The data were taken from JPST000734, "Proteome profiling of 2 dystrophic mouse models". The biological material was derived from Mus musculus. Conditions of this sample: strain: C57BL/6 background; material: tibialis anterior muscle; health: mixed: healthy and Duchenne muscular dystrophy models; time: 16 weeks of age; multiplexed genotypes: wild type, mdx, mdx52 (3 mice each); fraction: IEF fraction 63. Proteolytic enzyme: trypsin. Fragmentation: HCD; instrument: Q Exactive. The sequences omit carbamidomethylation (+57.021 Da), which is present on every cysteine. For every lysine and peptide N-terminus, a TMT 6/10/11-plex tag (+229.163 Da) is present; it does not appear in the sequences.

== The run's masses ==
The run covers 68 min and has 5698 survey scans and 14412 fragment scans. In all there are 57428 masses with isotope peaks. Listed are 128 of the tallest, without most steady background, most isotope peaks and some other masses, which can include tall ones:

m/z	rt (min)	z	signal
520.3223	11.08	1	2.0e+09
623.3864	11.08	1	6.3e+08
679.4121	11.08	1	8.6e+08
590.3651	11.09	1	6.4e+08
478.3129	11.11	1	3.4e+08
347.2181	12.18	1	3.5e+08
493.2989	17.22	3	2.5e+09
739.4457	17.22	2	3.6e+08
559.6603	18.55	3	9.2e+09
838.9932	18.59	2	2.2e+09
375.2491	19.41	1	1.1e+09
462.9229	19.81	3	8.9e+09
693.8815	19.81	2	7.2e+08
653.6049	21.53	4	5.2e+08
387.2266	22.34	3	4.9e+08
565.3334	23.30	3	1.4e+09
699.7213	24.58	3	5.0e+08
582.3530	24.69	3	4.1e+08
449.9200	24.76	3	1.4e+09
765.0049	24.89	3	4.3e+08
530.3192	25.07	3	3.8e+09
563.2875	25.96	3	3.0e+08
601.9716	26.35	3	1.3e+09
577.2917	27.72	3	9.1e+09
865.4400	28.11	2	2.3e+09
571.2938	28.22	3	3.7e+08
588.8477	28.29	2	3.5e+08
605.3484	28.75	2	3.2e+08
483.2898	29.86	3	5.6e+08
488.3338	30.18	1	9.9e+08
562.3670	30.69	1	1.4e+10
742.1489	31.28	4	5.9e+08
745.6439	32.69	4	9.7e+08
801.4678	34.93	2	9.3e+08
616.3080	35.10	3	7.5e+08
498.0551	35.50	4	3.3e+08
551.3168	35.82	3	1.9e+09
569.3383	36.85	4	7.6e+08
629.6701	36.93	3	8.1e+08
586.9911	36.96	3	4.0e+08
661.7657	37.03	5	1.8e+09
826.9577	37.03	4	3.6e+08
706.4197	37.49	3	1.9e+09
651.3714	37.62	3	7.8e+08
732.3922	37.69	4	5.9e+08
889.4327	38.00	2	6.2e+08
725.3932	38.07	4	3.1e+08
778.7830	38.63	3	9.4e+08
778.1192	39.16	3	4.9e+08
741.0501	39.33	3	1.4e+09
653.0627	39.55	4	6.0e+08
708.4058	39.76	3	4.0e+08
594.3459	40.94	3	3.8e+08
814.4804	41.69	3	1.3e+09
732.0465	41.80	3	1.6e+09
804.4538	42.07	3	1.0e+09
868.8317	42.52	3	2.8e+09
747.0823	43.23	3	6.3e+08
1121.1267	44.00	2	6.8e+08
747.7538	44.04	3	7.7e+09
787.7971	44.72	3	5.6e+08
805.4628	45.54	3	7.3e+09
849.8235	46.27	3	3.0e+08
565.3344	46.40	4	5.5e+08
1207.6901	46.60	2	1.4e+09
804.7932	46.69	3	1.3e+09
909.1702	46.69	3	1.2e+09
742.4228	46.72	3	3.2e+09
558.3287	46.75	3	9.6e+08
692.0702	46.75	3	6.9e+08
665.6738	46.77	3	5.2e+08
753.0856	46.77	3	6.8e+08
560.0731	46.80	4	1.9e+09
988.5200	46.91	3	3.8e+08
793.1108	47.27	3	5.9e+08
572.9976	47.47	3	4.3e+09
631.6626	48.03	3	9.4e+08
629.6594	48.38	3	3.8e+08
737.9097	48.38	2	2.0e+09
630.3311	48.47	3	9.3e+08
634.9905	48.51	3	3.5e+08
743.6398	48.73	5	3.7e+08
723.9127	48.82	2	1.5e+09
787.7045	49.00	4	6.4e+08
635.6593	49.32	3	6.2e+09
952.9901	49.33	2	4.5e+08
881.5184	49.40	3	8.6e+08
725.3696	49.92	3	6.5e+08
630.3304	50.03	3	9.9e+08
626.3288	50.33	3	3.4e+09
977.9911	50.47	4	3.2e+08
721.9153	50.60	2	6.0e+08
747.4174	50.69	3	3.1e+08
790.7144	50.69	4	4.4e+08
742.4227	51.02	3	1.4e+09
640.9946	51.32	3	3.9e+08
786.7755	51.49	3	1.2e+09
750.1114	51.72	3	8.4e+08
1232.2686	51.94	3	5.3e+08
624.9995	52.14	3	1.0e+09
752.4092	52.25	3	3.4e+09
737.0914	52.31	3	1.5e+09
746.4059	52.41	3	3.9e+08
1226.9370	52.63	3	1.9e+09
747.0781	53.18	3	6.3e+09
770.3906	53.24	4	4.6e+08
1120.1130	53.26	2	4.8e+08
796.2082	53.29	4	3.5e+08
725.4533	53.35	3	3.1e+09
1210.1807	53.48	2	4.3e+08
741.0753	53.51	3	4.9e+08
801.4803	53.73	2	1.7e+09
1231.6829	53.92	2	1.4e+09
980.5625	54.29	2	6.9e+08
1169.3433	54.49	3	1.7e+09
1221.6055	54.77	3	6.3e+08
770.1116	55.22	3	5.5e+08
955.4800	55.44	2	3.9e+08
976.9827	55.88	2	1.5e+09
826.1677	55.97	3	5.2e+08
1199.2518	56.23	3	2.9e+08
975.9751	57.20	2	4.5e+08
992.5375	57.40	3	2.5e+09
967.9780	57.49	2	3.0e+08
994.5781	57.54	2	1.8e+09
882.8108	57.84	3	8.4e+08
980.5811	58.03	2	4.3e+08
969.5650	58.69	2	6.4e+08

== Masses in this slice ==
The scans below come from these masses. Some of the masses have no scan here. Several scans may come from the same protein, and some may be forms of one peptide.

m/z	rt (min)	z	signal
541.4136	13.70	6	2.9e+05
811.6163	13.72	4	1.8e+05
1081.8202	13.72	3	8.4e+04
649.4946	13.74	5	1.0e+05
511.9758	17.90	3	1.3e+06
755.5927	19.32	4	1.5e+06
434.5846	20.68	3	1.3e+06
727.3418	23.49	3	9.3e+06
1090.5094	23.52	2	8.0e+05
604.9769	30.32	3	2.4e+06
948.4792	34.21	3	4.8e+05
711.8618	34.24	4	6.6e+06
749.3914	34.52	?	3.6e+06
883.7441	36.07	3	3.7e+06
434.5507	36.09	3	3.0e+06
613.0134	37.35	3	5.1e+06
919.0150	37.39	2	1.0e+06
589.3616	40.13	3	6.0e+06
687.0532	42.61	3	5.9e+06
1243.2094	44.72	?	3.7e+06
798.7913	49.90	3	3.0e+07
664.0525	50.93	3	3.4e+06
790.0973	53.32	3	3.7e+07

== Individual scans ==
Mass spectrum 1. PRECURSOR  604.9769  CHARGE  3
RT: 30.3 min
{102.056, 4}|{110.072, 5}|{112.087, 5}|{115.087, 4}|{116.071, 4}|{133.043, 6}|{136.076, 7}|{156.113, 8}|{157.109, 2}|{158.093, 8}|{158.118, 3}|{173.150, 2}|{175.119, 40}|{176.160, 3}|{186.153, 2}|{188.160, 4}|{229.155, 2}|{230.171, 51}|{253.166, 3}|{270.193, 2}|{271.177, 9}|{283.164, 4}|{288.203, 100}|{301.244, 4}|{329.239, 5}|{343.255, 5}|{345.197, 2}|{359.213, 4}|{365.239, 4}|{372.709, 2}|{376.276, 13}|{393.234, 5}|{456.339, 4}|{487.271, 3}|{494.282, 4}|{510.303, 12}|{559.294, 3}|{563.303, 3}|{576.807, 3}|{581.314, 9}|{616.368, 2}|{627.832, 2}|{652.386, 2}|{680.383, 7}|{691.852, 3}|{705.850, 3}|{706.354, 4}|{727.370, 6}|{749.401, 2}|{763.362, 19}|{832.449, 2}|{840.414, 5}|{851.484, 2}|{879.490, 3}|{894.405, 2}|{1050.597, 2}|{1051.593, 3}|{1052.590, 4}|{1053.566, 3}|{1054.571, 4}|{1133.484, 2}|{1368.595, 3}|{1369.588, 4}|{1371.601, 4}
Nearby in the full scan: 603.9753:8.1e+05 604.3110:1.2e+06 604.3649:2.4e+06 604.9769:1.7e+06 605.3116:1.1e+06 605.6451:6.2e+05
Peaks accounted for: y1 +R = 175.119, y2 +I = 288.203, b1 +Y = 393.234, b2 +T = 494.282, b3 +S = 581.314, b4 +V = 680.383, b5 +C = 840.414, b8++ +VGR = 576.807, b10++ +EE = 705.850, b11++ +D = 763.362, y1-H2O = 157.109, y1-NH3 = 158.093, y2-H2O = 270.193, y2-NH3 = 271.177, b3-H2O = 563.303, a1 = 365.239, a4 = 652.386, imm(E) = 102.056, imm(R-NH3) = 112.087, imm(C(cam)) = 133.043, imm(Y) = 136.076, intact tag = 230.171, b10++ isotope = 706.354
Possible sequences:
1) YTSVCVGREEDIR (0.99)

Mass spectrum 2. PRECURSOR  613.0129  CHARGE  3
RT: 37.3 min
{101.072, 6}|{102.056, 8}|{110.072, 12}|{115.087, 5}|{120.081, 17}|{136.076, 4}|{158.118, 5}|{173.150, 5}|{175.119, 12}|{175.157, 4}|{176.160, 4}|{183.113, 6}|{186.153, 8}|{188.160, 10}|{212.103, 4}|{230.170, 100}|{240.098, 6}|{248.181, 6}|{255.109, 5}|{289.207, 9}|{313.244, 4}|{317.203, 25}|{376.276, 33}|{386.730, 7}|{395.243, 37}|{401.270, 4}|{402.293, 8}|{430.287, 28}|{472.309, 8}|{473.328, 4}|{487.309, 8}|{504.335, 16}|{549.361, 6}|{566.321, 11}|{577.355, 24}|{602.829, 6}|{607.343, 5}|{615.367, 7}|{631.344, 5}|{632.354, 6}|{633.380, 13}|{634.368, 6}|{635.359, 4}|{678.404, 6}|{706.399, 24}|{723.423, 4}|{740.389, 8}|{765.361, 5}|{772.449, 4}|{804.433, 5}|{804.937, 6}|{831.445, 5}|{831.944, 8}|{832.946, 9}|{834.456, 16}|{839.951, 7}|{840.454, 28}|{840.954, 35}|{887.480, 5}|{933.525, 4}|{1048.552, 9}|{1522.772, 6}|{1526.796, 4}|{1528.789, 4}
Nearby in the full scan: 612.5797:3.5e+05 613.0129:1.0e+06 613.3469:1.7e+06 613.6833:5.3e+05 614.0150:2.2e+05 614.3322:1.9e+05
Peaks accounted for: y1 +K = 376.276, y2 +Q = 504.335, y3 +E = 633.380, y4++ +R = 395.243, y7++ +QVD = 566.321, b1 +S = 317.203, b2 +L = 430.287, b3 +F = 577.355, b4 +E = 706.399, b5 +Q = 834.456, b6 +V = 933.525, b7 +D = 1048.552, b8++ +R = 602.829, y2-NH3 = 487.309, y3-H2O = 615.367, y4-NH3 = 772.449, y4-NH3++ = 386.730, y5-NH3 = 887.480, a1 = 289.207, a2 = 402.293, a3 = 549.361, a4 = 678.404, prec-NH3+++ = 607.343, imm(Q) = 101.072, imm(E) = 102.056, imm(F) = 120.081, intact tag = 230.170
Possible sequences:
1) SLFEQVDREQK (0.99)

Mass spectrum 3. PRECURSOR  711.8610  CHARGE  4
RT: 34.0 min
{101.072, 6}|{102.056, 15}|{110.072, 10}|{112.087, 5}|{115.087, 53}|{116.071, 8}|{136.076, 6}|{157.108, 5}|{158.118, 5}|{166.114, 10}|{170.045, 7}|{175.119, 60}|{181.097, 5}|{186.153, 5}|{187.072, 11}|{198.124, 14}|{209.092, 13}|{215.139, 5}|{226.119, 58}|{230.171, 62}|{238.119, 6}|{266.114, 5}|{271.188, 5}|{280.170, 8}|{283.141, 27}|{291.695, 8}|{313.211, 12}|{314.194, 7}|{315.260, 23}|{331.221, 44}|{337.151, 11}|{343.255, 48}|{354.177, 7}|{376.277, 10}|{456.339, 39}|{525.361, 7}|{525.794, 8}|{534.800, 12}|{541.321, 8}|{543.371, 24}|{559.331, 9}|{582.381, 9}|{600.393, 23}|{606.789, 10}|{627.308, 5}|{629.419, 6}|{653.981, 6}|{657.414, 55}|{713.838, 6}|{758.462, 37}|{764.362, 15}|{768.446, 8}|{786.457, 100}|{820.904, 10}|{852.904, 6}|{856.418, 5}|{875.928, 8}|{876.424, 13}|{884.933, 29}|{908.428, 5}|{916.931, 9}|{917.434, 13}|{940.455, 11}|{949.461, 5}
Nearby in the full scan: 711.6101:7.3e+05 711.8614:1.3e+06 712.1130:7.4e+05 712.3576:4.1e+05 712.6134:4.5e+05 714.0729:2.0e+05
Peaks accounted for: y1 +R = 175.119, y2 +R = 331.221, y2++ = 166.114, y4 +LD = 559.331, y4++ = 280.170, y14++ = 852.904, y16++ +GA = 916.931, b1 +I = 343.255, b2 +I = 456.339, b3 +S = 543.371, b4 +G = 600.393, b5 +G = 657.414, b6 +E = 786.457, y1-H2O = 157.108, y2-H2O = 313.211, y2-NH3 = 314.194, y4-H2O = 541.321, y14-CH4SO++ = 820.904, y16-CH4SO++ = 884.933, y16-NH3++ = 908.428, b3-H2O = 525.361, b4-H2O = 582.381, b6-H2O = 768.446, a1 = 315.260, a5 = 629.419, a6 = 758.462, GE internal = 187.072, PQ-CO internal = 198.124, LT internal = 215.139, PQ internal = 226.119, PQG internal = 283.141, PQGA internal = 354.177, imm(Q) = 101.072, imm(E) = 102.056, imm(H) = 110.072, imm(R-NH3) = 112.087, intact tag = 230.171, y16++ isotope = 917.434
Possible sequences:
1) IISGGEPQGALTSTM(+15.99)THNEDLDRR at M+1 (0.90)
2) IISGGEPQGALTSTMTH(+15.99)NEDLDRR at M+1 (0.05)

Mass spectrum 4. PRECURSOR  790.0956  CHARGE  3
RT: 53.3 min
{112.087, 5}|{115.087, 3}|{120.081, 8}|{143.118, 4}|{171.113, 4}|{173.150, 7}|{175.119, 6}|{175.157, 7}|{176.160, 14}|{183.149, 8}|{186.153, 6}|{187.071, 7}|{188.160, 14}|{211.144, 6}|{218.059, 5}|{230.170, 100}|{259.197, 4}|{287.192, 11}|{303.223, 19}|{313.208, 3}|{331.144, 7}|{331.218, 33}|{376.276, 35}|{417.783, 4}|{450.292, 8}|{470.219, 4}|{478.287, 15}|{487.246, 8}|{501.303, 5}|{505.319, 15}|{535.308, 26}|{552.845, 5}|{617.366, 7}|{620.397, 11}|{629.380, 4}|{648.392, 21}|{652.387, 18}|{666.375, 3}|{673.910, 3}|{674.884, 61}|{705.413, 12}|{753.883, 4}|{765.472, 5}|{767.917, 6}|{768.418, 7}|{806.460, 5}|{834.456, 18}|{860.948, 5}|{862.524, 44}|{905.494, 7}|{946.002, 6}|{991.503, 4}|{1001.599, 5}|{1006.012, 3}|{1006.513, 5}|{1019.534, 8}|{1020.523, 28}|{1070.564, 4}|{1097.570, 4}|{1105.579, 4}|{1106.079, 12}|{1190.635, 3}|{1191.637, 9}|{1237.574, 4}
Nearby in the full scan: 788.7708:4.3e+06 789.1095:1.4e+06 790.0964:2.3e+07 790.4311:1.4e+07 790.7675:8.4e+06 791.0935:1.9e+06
Peaks accounted for: y1 +K = 376.276, y2 +E = 505.319, y3 +F = 652.387, y4 +L = 765.472, y5 +P = 862.524, y9++ = 674.884, y11++ +AD = 767.917, y13++ +GE = 860.948, y15++ +GL = 946.002, y16++ +F = 1019.534, b1 +T = 331.218, b2 +F = 478.287, b3 +G = 535.308, b4 +L = 648.392, b5 +G = 705.413, b6 +E = 834.456, b7 +A = 905.494, b8 +D = 1020.523, b10 +CG = 1237.574, b12++ +LR = 753.883, y6-NH3 = 1001.599, y6-NH3++ = 501.303, y9-NH3++ = 666.375, a1 = 303.223, a2 = 450.292, a4 = 620.397, a6 = 806.460, GL-CO internal = 143.118, GL internal = 171.113, PL-CO internal = 183.149, GE internal = 187.071, PL internal = 211.144, CG internal = 218.059, CGL internal = 331.144, CGLR internal = 487.246, imm(R-NH3) = 112.087, imm(F) = 120.081, intact tag = 230.170, y11++ isotope = 768.418
Possible sequences:
1) TFGLGEADCGLRPLFEK (0.99)

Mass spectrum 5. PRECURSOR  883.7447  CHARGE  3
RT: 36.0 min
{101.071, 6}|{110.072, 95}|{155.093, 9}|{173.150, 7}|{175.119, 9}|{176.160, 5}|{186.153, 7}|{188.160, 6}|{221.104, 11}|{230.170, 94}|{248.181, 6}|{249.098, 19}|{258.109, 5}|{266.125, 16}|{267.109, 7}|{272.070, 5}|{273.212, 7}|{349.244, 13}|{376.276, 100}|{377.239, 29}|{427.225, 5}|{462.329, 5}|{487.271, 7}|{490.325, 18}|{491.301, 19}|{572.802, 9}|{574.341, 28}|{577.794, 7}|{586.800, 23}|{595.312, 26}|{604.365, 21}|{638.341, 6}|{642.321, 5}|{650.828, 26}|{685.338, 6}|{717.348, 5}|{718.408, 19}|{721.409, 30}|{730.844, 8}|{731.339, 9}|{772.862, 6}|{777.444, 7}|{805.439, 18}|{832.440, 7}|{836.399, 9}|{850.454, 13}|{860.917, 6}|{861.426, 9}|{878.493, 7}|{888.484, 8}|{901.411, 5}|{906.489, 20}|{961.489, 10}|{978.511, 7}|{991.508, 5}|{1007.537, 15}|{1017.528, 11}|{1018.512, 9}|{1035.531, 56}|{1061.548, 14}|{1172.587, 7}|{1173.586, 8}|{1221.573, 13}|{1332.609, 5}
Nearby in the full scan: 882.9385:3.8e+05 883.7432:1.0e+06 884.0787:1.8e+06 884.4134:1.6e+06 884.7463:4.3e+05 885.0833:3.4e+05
Peaks accounted for: y1 +K = 376.276, y2 +D = 491.301, y3 +M(+15.99) = 638.341, b1 +F = 377.239, b2 +L = 490.325, b3 +N = 604.365, b4 +N = 718.408, b5 +S = 805.439, b6 +T = 906.489, b7 +E = 1035.531, b8 +H = 1172.587, b8++ = 586.800, b9++ +Q = 650.828, b10++ +C = 730.844, y3-CH4SO = 574.341, y4-CH4SO = 721.409, y5-CH4SO = 850.454, y6-CH4SO = 978.511, b6-H2O = 888.484, b7-H2O = 1017.528, b7-NH3 = 1018.512, b8-H2O++ = 577.794, b9-NH3++ = 642.321, a1 = 349.244, a2 = 462.329, a5 = 777.444, a6 = 878.493, a7 = 1007.537, EH-H2O internal = 249.098, QE internal = 258.109, HQ internal = 266.125, EH internal = 267.109, imm(Q) = 101.071, imm(H) = 110.072, intact tag = 230.170, b10++ isotope = 731.339, b8 isotope = 1173.586
Possible sequences:
1) FLNNSTEHQCM(+15.99)QEFM(+15.99)DK (0.99)

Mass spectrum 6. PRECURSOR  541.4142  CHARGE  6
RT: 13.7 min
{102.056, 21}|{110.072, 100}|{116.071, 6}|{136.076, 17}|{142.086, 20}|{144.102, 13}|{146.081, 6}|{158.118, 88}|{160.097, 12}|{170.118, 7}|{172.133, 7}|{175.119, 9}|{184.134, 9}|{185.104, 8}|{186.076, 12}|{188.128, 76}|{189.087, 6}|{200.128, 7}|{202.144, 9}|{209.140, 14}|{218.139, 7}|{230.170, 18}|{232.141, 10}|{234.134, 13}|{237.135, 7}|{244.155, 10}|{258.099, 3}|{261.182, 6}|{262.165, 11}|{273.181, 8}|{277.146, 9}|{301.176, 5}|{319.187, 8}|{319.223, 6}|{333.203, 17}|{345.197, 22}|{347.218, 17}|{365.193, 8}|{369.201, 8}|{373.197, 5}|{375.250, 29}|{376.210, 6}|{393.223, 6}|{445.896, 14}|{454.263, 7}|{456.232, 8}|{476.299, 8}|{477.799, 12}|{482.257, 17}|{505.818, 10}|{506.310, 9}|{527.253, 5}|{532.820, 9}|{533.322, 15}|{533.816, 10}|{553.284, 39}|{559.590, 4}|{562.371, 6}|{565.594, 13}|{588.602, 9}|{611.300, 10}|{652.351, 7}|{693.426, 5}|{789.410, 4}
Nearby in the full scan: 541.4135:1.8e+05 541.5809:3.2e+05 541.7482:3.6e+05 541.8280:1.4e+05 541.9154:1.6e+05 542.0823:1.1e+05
Peaks accounted for: y1 +R = 175.119, y2 +G = 232.141, y3 +H = 369.201, y3++ = 185.104, y4 +S = 456.232, y5 +P = 553.284, y5++ = 277.146, y6 +V = 652.351, y7 +H = 789.410, b1 +D = 345.197, b2 +H = 482.257, b3 +E = 611.300, b7+++ = 445.896, b9+++ +ED = 527.253, b10+++ +D = 565.594, a2 = 454.263, imm(E) = 102.056, imm(H) = 110.072, imm(Y) = 136.076, intact tag = 230.170
Possible sequences:
1) DHEHKDDEDDSEEDYHHVPSHGR (0.99)

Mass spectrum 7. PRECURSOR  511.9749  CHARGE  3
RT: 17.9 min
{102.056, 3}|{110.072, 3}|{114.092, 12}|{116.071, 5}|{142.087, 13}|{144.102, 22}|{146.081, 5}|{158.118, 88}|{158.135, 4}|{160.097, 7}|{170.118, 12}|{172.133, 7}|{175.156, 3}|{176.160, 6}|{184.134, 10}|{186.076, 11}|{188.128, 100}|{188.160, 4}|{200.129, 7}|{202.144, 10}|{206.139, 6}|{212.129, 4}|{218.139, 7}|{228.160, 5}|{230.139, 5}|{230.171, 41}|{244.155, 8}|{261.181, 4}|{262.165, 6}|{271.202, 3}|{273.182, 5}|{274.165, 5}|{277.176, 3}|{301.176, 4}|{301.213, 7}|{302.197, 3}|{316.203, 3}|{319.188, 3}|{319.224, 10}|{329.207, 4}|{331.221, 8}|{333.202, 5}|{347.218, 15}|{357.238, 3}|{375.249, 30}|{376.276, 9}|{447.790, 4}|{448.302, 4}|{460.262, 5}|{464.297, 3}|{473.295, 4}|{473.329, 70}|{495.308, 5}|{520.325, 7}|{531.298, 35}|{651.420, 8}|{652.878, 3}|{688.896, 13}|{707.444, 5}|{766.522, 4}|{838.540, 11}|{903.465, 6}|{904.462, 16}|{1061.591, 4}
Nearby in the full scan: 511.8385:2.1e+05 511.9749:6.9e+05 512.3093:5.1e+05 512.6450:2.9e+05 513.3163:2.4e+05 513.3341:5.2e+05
Peaks accounted for: y1 +K = 376.276, y2 +P = 473.329, b1 +T = 331.221, b2 +E = 460.262, b5 +EKD = 1061.591, b5++ = 531.298, imm(E) = 102.056, intact tag = 230.171
Possible sequences:
1) TEEKDPK (0.45)

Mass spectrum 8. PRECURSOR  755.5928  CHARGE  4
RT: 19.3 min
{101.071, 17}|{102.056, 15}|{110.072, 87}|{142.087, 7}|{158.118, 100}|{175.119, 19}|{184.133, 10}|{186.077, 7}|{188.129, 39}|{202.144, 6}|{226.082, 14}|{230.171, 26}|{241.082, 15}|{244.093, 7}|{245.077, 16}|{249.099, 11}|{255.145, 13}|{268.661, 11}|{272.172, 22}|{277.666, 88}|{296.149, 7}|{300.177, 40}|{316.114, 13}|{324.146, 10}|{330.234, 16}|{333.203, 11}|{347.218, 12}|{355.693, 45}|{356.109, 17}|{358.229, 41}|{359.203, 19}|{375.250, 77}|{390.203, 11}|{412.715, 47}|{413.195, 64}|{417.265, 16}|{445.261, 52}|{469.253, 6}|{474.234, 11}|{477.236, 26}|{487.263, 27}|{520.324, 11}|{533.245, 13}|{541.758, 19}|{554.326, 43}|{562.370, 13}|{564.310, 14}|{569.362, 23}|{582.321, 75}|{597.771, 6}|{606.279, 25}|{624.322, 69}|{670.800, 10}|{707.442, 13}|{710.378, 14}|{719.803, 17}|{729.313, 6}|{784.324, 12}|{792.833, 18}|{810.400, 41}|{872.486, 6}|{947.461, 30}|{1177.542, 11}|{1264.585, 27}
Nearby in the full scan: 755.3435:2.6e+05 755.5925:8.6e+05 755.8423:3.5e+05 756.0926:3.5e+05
Peaks accounted for: y1 +R = 175.119, y2 +P = 272.172, y3 +S = 359.203, y4 +Q = 487.263, y5 +H = 624.322, y6 +W = 810.400, y7 +H = 947.461, y7++ = 474.234, y9 +TE = 1177.542, y10 +S = 1264.585, b1 +Q = 358.229, b2 +S = 445.261, b3 +H = 582.321, b4 +Q = 710.378, b4++ = 355.693, b5++ +N = 412.715, b6++ +E = 477.236, b7++ +E = 541.758, b8++ +E = 606.279, b9++ +E = 670.800, b11++ +DE = 792.833, y2-NH3 = 255.145, y4-H2O = 469.253, b3-H2O = 564.310, b7-NH3++ = 533.245, b8-NH3++ = 597.771, b10-NH3++ = 719.803, b11-NH3++ = 784.324, a1 = 330.234, a2 = 417.265, a3 = 554.326, NE-H2O internal = 226.082, NE internal = 244.093, ED internal = 245.077, HW-CO internal = 296.149, DEA internal = 316.114, HW internal = 324.146, imm(Q) = 101.071, imm(E) = 102.056, imm(H) = 110.072, intact tag = 230.171
Possible sequences:
1) QSHQNEEEEDEAVSTEHWHQSPR at M+1 (0.99)

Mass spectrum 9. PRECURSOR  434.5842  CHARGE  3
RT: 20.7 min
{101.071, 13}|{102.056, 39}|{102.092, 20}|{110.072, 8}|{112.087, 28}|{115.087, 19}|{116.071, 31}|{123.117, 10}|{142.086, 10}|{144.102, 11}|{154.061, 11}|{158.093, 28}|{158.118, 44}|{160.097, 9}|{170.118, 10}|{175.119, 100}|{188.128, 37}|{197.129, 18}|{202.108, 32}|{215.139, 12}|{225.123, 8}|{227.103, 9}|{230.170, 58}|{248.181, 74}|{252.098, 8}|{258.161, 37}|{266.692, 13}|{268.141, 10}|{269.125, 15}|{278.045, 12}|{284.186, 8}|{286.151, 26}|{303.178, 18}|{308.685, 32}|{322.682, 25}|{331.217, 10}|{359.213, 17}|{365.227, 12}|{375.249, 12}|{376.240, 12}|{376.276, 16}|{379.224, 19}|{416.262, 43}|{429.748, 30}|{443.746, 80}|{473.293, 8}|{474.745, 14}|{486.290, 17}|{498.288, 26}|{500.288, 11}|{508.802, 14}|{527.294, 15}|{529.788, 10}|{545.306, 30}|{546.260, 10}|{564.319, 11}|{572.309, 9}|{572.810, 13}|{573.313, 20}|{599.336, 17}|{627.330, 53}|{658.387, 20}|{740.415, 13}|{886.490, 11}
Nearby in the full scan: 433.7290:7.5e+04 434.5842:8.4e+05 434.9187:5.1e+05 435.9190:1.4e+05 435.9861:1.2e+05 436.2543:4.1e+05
Peaks accounted for: y1 +R = 175.119, y2 +Q = 303.178, y3 +I = 416.262, y4 +E = 545.306, y5 +L = 658.387, b1 +E = 359.213, b2++ +R = 258.161, b3++ +E = 322.682, b4++ +L = 379.224, b5 +E = 886.490, b5++ = 443.746, b6++ +I = 500.288, b7++ +Q = 564.319, y1-NH3 = 158.093, y2-NH3 = 286.151, y4-H2O = 527.294, b2-NH3 = 498.288, b3-NH3 = 627.330, b4-NH3 = 740.415, a1 = 331.217, imm(Q) = 101.071, imm(E) = 102.056, imm(R-NH3) = 112.087, intact tag = 230.170
Possible sequences:
1) ERELEIQR (0.99)

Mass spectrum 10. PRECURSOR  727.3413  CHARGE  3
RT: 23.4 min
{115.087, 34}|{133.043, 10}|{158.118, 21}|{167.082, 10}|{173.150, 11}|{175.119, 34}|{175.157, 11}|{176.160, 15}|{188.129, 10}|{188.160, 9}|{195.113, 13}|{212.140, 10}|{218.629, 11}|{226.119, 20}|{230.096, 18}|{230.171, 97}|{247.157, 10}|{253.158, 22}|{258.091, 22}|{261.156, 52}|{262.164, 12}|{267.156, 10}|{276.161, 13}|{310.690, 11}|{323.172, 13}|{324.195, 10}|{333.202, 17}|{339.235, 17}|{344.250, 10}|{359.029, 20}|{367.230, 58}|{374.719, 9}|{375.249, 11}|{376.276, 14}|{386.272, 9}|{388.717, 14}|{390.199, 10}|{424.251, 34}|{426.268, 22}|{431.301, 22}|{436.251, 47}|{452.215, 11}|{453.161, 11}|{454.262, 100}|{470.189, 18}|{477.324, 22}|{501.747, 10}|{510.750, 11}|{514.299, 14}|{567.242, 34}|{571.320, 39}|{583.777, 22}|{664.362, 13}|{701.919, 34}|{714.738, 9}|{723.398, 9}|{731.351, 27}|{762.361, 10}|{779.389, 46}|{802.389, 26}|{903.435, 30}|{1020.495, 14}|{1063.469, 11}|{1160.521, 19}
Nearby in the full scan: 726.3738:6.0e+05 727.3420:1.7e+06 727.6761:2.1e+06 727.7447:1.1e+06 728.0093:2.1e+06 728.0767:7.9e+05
Peaks accounted for: y1 +R = 175.119, y4 +PLE = 514.299, y5 +G = 571.320, y6 +C = 731.351, y7 +A = 802.389, y8 +T = 903.435, y9 +C = 1063.469, y10 +P = 1160.521, b1 +H = 367.230, b2 +S = 454.262, b3++ +P = 276.161, b5++ +PQ = 388.717, b7 +ED = 1020.495, b7++ = 510.750, b2-H2O = 436.251, b2-H2O++ = 218.629, b3-H2O++ = 267.156, b7-H2O++ = 501.747, a1 = 339.235, a2 = 426.268, PPQ internal = 323.172, PPQE internal = 452.215, PQED internal = 470.189, PPQED internal = 567.242, imm(C(cam)) = 133.043, intact tag = 230.171
Possible sequences:
1) HSPPQEDPCTACGPLER (0.99)

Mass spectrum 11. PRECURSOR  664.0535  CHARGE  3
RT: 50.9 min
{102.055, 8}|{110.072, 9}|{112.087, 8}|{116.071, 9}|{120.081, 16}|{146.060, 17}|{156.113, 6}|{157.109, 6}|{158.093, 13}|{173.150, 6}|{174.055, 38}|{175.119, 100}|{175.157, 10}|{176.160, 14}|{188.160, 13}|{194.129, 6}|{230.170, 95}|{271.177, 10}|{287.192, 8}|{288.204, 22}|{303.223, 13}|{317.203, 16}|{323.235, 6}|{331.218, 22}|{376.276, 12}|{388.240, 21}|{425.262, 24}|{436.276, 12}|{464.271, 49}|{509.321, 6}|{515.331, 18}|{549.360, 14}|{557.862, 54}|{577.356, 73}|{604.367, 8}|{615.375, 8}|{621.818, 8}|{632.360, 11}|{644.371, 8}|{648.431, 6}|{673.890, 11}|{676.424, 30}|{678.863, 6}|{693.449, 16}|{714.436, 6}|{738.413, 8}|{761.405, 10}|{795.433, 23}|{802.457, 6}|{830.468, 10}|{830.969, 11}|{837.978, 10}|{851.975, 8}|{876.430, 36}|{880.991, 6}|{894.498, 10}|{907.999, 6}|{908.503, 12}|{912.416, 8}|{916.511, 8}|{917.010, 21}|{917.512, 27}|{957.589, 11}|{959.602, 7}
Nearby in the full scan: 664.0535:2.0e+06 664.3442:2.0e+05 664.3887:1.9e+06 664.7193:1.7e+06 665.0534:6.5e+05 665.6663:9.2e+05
Peaks accounted for: y1 +R = 175.119, y2 +I = 288.204, y4 +NL = 515.331, y5 +E = 644.371, y7++ +LK = 557.862, y8++ +D = 615.375, y12++ = 830.468, b1 +T = 331.218, b2 +G = 388.240, b4 +PF = 632.360, b5 +E = 761.405, b6 +D = 876.430, b8++ +LK = 673.890, b9++ +E = 738.413, b10++ +N = 795.433, b11++ +L = 851.975, y1-H2O = 157.109, y1-NH3 = 158.093, y2-NH3 = 271.177, a1 = 303.223, a4 = 604.367, LKEN internal = 714.436, imm(E) = 102.055, imm(R-NH3) = 112.087, imm(F) = 120.081, intact tag = 230.170, y12++ isotope = 830.969
Possible sequences:
1) TGPFEDLKENLIR (0.99)

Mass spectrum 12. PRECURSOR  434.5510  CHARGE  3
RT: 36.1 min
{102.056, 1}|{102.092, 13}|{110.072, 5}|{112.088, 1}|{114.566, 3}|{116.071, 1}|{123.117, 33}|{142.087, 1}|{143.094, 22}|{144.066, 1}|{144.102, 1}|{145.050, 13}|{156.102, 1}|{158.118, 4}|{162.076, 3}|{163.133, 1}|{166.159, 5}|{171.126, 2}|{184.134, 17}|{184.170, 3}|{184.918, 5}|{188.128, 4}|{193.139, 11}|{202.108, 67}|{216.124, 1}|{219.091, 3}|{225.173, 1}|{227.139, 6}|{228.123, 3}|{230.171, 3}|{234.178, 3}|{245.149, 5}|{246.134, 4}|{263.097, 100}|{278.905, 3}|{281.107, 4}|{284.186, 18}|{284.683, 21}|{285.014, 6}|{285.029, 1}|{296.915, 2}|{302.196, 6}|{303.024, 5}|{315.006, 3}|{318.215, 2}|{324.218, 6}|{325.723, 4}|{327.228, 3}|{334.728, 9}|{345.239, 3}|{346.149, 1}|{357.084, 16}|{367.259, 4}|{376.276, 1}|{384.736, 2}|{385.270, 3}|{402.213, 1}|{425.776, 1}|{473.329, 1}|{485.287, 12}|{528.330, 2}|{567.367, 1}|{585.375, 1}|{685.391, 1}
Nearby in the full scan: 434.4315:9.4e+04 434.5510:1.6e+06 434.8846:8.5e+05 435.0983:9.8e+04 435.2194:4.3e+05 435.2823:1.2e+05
Peaks accounted for: no assignments
Possible sequences: not identified

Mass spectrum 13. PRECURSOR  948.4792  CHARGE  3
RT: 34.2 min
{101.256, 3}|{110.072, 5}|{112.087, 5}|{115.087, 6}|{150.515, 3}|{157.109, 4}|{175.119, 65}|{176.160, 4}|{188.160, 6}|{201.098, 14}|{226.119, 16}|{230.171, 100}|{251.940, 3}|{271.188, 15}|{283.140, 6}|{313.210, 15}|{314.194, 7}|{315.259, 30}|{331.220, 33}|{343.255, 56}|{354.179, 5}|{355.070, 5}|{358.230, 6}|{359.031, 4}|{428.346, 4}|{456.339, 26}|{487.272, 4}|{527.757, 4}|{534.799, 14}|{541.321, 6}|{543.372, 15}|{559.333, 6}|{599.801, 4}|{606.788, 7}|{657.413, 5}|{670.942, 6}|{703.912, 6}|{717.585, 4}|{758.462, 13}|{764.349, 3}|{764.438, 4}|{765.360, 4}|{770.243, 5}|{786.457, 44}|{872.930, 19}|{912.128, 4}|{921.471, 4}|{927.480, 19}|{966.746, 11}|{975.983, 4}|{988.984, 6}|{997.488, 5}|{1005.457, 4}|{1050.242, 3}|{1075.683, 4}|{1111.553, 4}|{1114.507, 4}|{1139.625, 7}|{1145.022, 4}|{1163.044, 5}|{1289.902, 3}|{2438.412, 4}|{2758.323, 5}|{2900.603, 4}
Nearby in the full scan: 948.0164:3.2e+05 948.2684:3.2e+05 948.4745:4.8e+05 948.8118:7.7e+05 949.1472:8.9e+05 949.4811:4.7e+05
Peaks accounted for: y1 +R = 175.119, y2 +R = 331.220, y4 +LD = 559.333, y8++ = 527.757, b1 +I = 343.255, b2 +I = 456.339, b3 +S = 543.372, b5 +GG = 657.413, b6 +E = 786.457, b10 = 1139.625, y1-H2O = 157.109, y2-H2O = 313.210, y2-NH3 = 314.194, y4-H2O = 541.321, a1 = 315.259, a2 = 428.346, a6 = 758.462, PQ internal = 226.119, PQG internal = 283.140, PQGA internal = 354.179, imm(H) = 110.072, imm(R-NH3) = 112.087, intact tag = 230.171
Possible sequences:
1) IISGGEPQGALTSTM(+15.99)THNEDLDRR (0.90)

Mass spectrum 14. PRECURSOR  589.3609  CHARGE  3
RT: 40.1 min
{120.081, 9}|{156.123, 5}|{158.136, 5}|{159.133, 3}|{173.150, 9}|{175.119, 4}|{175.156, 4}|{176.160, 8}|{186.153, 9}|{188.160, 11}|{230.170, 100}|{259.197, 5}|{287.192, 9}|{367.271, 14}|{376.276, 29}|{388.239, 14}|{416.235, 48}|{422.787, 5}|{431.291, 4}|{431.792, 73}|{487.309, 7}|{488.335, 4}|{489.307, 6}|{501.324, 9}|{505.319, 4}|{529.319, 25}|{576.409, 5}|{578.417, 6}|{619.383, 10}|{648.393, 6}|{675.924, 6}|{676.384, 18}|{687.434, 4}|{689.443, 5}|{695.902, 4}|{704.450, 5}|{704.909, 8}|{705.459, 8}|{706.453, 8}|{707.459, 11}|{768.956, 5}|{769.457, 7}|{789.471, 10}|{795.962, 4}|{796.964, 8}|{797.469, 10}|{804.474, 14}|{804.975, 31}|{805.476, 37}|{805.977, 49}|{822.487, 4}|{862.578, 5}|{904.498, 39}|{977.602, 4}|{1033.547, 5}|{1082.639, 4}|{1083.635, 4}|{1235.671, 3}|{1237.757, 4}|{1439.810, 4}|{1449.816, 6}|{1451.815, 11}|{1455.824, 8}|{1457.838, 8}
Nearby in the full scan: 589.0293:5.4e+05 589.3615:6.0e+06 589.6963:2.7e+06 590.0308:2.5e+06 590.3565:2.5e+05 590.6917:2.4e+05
Peaks accounted for: y1 +K = 376.276, y2++ +K = 367.271, y3 +E = 862.578, y3++ = 431.792, y4 +D = 977.602, y4++ = 489.307, y6 +FL = 1237.757, y6++ = 619.383, y7++ +I = 675.924, b1 +G = 287.192, b2 +E = 416.235, b3 +I = 529.319, b4 +F = 676.384, b5 +L = 789.471, b6 +D = 904.498, b7 +E = 1033.547, b8++ +K = 695.902, y3-H2O++ = 422.787, a1 = 259.197, a2 = 388.239, a3 = 501.324, a4 = 648.393, EK internal = 487.309, imm(F) = 120.081, intact tag = 230.170
Possible sequences:
1) GEIFLDEKK (0.99)

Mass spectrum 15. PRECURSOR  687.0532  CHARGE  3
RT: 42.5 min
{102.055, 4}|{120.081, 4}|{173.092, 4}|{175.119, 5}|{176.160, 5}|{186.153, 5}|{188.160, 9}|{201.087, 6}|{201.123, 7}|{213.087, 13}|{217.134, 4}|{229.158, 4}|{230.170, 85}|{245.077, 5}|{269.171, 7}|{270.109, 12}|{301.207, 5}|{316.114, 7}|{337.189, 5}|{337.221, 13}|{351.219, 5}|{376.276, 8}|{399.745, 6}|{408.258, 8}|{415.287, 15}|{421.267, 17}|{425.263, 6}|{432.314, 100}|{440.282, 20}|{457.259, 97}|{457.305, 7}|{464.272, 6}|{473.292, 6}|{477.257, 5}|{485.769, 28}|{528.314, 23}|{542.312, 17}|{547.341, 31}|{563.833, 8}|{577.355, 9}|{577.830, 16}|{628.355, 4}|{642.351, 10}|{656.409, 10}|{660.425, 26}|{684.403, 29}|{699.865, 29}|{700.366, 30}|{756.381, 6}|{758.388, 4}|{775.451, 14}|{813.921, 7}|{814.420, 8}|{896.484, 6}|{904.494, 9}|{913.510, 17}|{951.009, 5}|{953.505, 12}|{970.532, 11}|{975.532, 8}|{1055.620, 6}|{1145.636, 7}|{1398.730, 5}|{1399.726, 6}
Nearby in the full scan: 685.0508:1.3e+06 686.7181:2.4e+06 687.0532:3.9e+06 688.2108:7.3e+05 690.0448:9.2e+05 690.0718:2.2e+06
Peaks accounted for: y1 +K = 376.276, y5 = 775.451, y6 +E = 904.494, y7 +A = 975.532, b1 +A = 301.207, b2 +R = 457.305, b2++ = 229.158, b8++ = 542.312, b9++ +A = 577.830, b10++ +E = 642.351, b2-NH3 = 440.282, imm(E) = 102.055, intact tag = 230.170
Possible sequences:
1) ARAEAQARAEAEAQK at M+1 (0.75)

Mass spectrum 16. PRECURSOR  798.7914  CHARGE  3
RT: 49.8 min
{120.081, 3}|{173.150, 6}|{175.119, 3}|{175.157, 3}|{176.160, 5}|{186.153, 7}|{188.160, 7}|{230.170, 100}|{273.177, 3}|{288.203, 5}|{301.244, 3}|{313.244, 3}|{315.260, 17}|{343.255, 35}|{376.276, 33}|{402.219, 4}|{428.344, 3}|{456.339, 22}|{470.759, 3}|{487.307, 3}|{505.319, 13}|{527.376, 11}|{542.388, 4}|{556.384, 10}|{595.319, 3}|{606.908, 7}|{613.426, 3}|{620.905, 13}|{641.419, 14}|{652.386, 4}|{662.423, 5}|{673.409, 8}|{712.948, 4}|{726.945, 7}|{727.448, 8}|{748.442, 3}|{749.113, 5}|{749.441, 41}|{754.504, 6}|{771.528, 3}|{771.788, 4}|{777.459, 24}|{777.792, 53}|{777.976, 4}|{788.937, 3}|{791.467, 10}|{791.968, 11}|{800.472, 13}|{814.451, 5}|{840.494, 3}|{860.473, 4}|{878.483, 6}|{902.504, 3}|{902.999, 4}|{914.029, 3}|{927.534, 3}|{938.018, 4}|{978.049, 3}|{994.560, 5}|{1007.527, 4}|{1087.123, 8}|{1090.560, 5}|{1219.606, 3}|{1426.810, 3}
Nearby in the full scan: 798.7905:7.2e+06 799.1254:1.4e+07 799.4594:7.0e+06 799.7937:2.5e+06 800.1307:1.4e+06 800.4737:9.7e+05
Peaks accounted for: y1 +K = 376.276, y2 +E = 505.319, y3 +F = 652.386, y4 +P = 749.441, y5 +E = 878.483, y6 +E = 1007.527, b1 +L = 343.255, b2 +L = 456.339, b3 +A = 527.376, b4 +N = 641.419, b5 +L = 754.504, b6++ +K = 556.384, b7++ +E = 620.905, y2-H2O = 487.307, y5-H2O = 860.473, y7-CH4SO = 1090.560, y8-CH4SO = 1219.606, a1 = 315.260, a2 = 428.344, a4 = 613.426, prec-CH4SO+++ = 777.459, imm(F) = 120.081, intact tag = 230.170, prec-CH4SO+++ isotope = 777.792
Possible sequences:
1) LLANLKEM(+15.99)EEPFEK (0.99)

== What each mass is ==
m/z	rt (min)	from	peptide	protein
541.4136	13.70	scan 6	DHEHKDDEDDSEEDYHHVPSHGR	Hrc
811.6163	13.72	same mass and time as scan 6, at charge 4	DHEHKDDEDDSEEDYHHVPSHGR	Hrc
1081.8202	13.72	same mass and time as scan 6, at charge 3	DHEHKDDEDDSEEDYHHVPSHGR	Hrc
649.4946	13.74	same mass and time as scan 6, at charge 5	DHEHKDDEDDSEEDYHHVPSHGR	Hrc
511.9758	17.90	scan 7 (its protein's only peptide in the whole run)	TEEKDPK (only a guess)	Fyb1, if the peptide is right (rests on one peptide)
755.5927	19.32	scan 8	QSHQNEEEEDEAVSTEHWHQSPR at M+1	Hrc
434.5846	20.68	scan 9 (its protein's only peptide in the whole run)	ERELEIQR	Pcnt (rests on one peptide)
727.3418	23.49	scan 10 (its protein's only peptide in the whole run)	HSPPQEDPCTACGPLER	Smpd2 (rests on one peptide)
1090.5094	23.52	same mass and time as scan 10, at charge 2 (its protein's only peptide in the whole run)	HSPPQEDPCTACGPLER	Smpd2 (rests on one peptide)
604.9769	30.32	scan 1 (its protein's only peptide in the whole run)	YTSVCVGREEDIR	Rfesd (rests on one peptide)
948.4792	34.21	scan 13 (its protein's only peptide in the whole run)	IISGGEPQGALTSTM(+15.99)THNEDLDRR	Ccdc93 (rests on one peptide)
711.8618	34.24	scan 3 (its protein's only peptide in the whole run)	IISGGEPQGALTSTM(+15.99)THNEDLDRR at M+1 (site uncertain)	Ccdc93 (rests on one peptide)
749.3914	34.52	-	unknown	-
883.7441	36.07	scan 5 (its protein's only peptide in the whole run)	FLNNSTEHQCM(+15.99)QEFM(+15.99)DK	Hnmt (rests on one peptide)
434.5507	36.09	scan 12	unknown	-
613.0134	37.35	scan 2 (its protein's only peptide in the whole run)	SLFEQVDREQK	Dhrs1 (rests on one peptide)
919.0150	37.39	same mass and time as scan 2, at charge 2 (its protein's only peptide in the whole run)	SLFEQVDREQK	Dhrs1 (rests on one peptide)
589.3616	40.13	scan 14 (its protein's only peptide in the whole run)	GEIFLDEKK	Prxl2a (rests on one peptide)
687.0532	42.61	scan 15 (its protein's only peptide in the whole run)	ARAEAQARAEAEAQK at M+1 (uncertain)	Lmo7, if the peptide is right (rests on one peptide)
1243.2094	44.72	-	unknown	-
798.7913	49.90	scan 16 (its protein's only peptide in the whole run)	LLANLKEM(+15.99)EEPFEK	Adsl (rests on one peptide)
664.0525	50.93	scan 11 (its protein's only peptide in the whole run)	TGPFEDLKENLIR	Syk (rests on one peptide)
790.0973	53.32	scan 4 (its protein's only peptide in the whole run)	TFGLGEADCGLRPLFEK	F2 (rests on one peptide)

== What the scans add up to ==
- Scans 6 and 8: 2 peptides of Histidine rich calcium binding protein (Hrc, G5E8J6). These scans cover residues 366-411 of its 738 residues.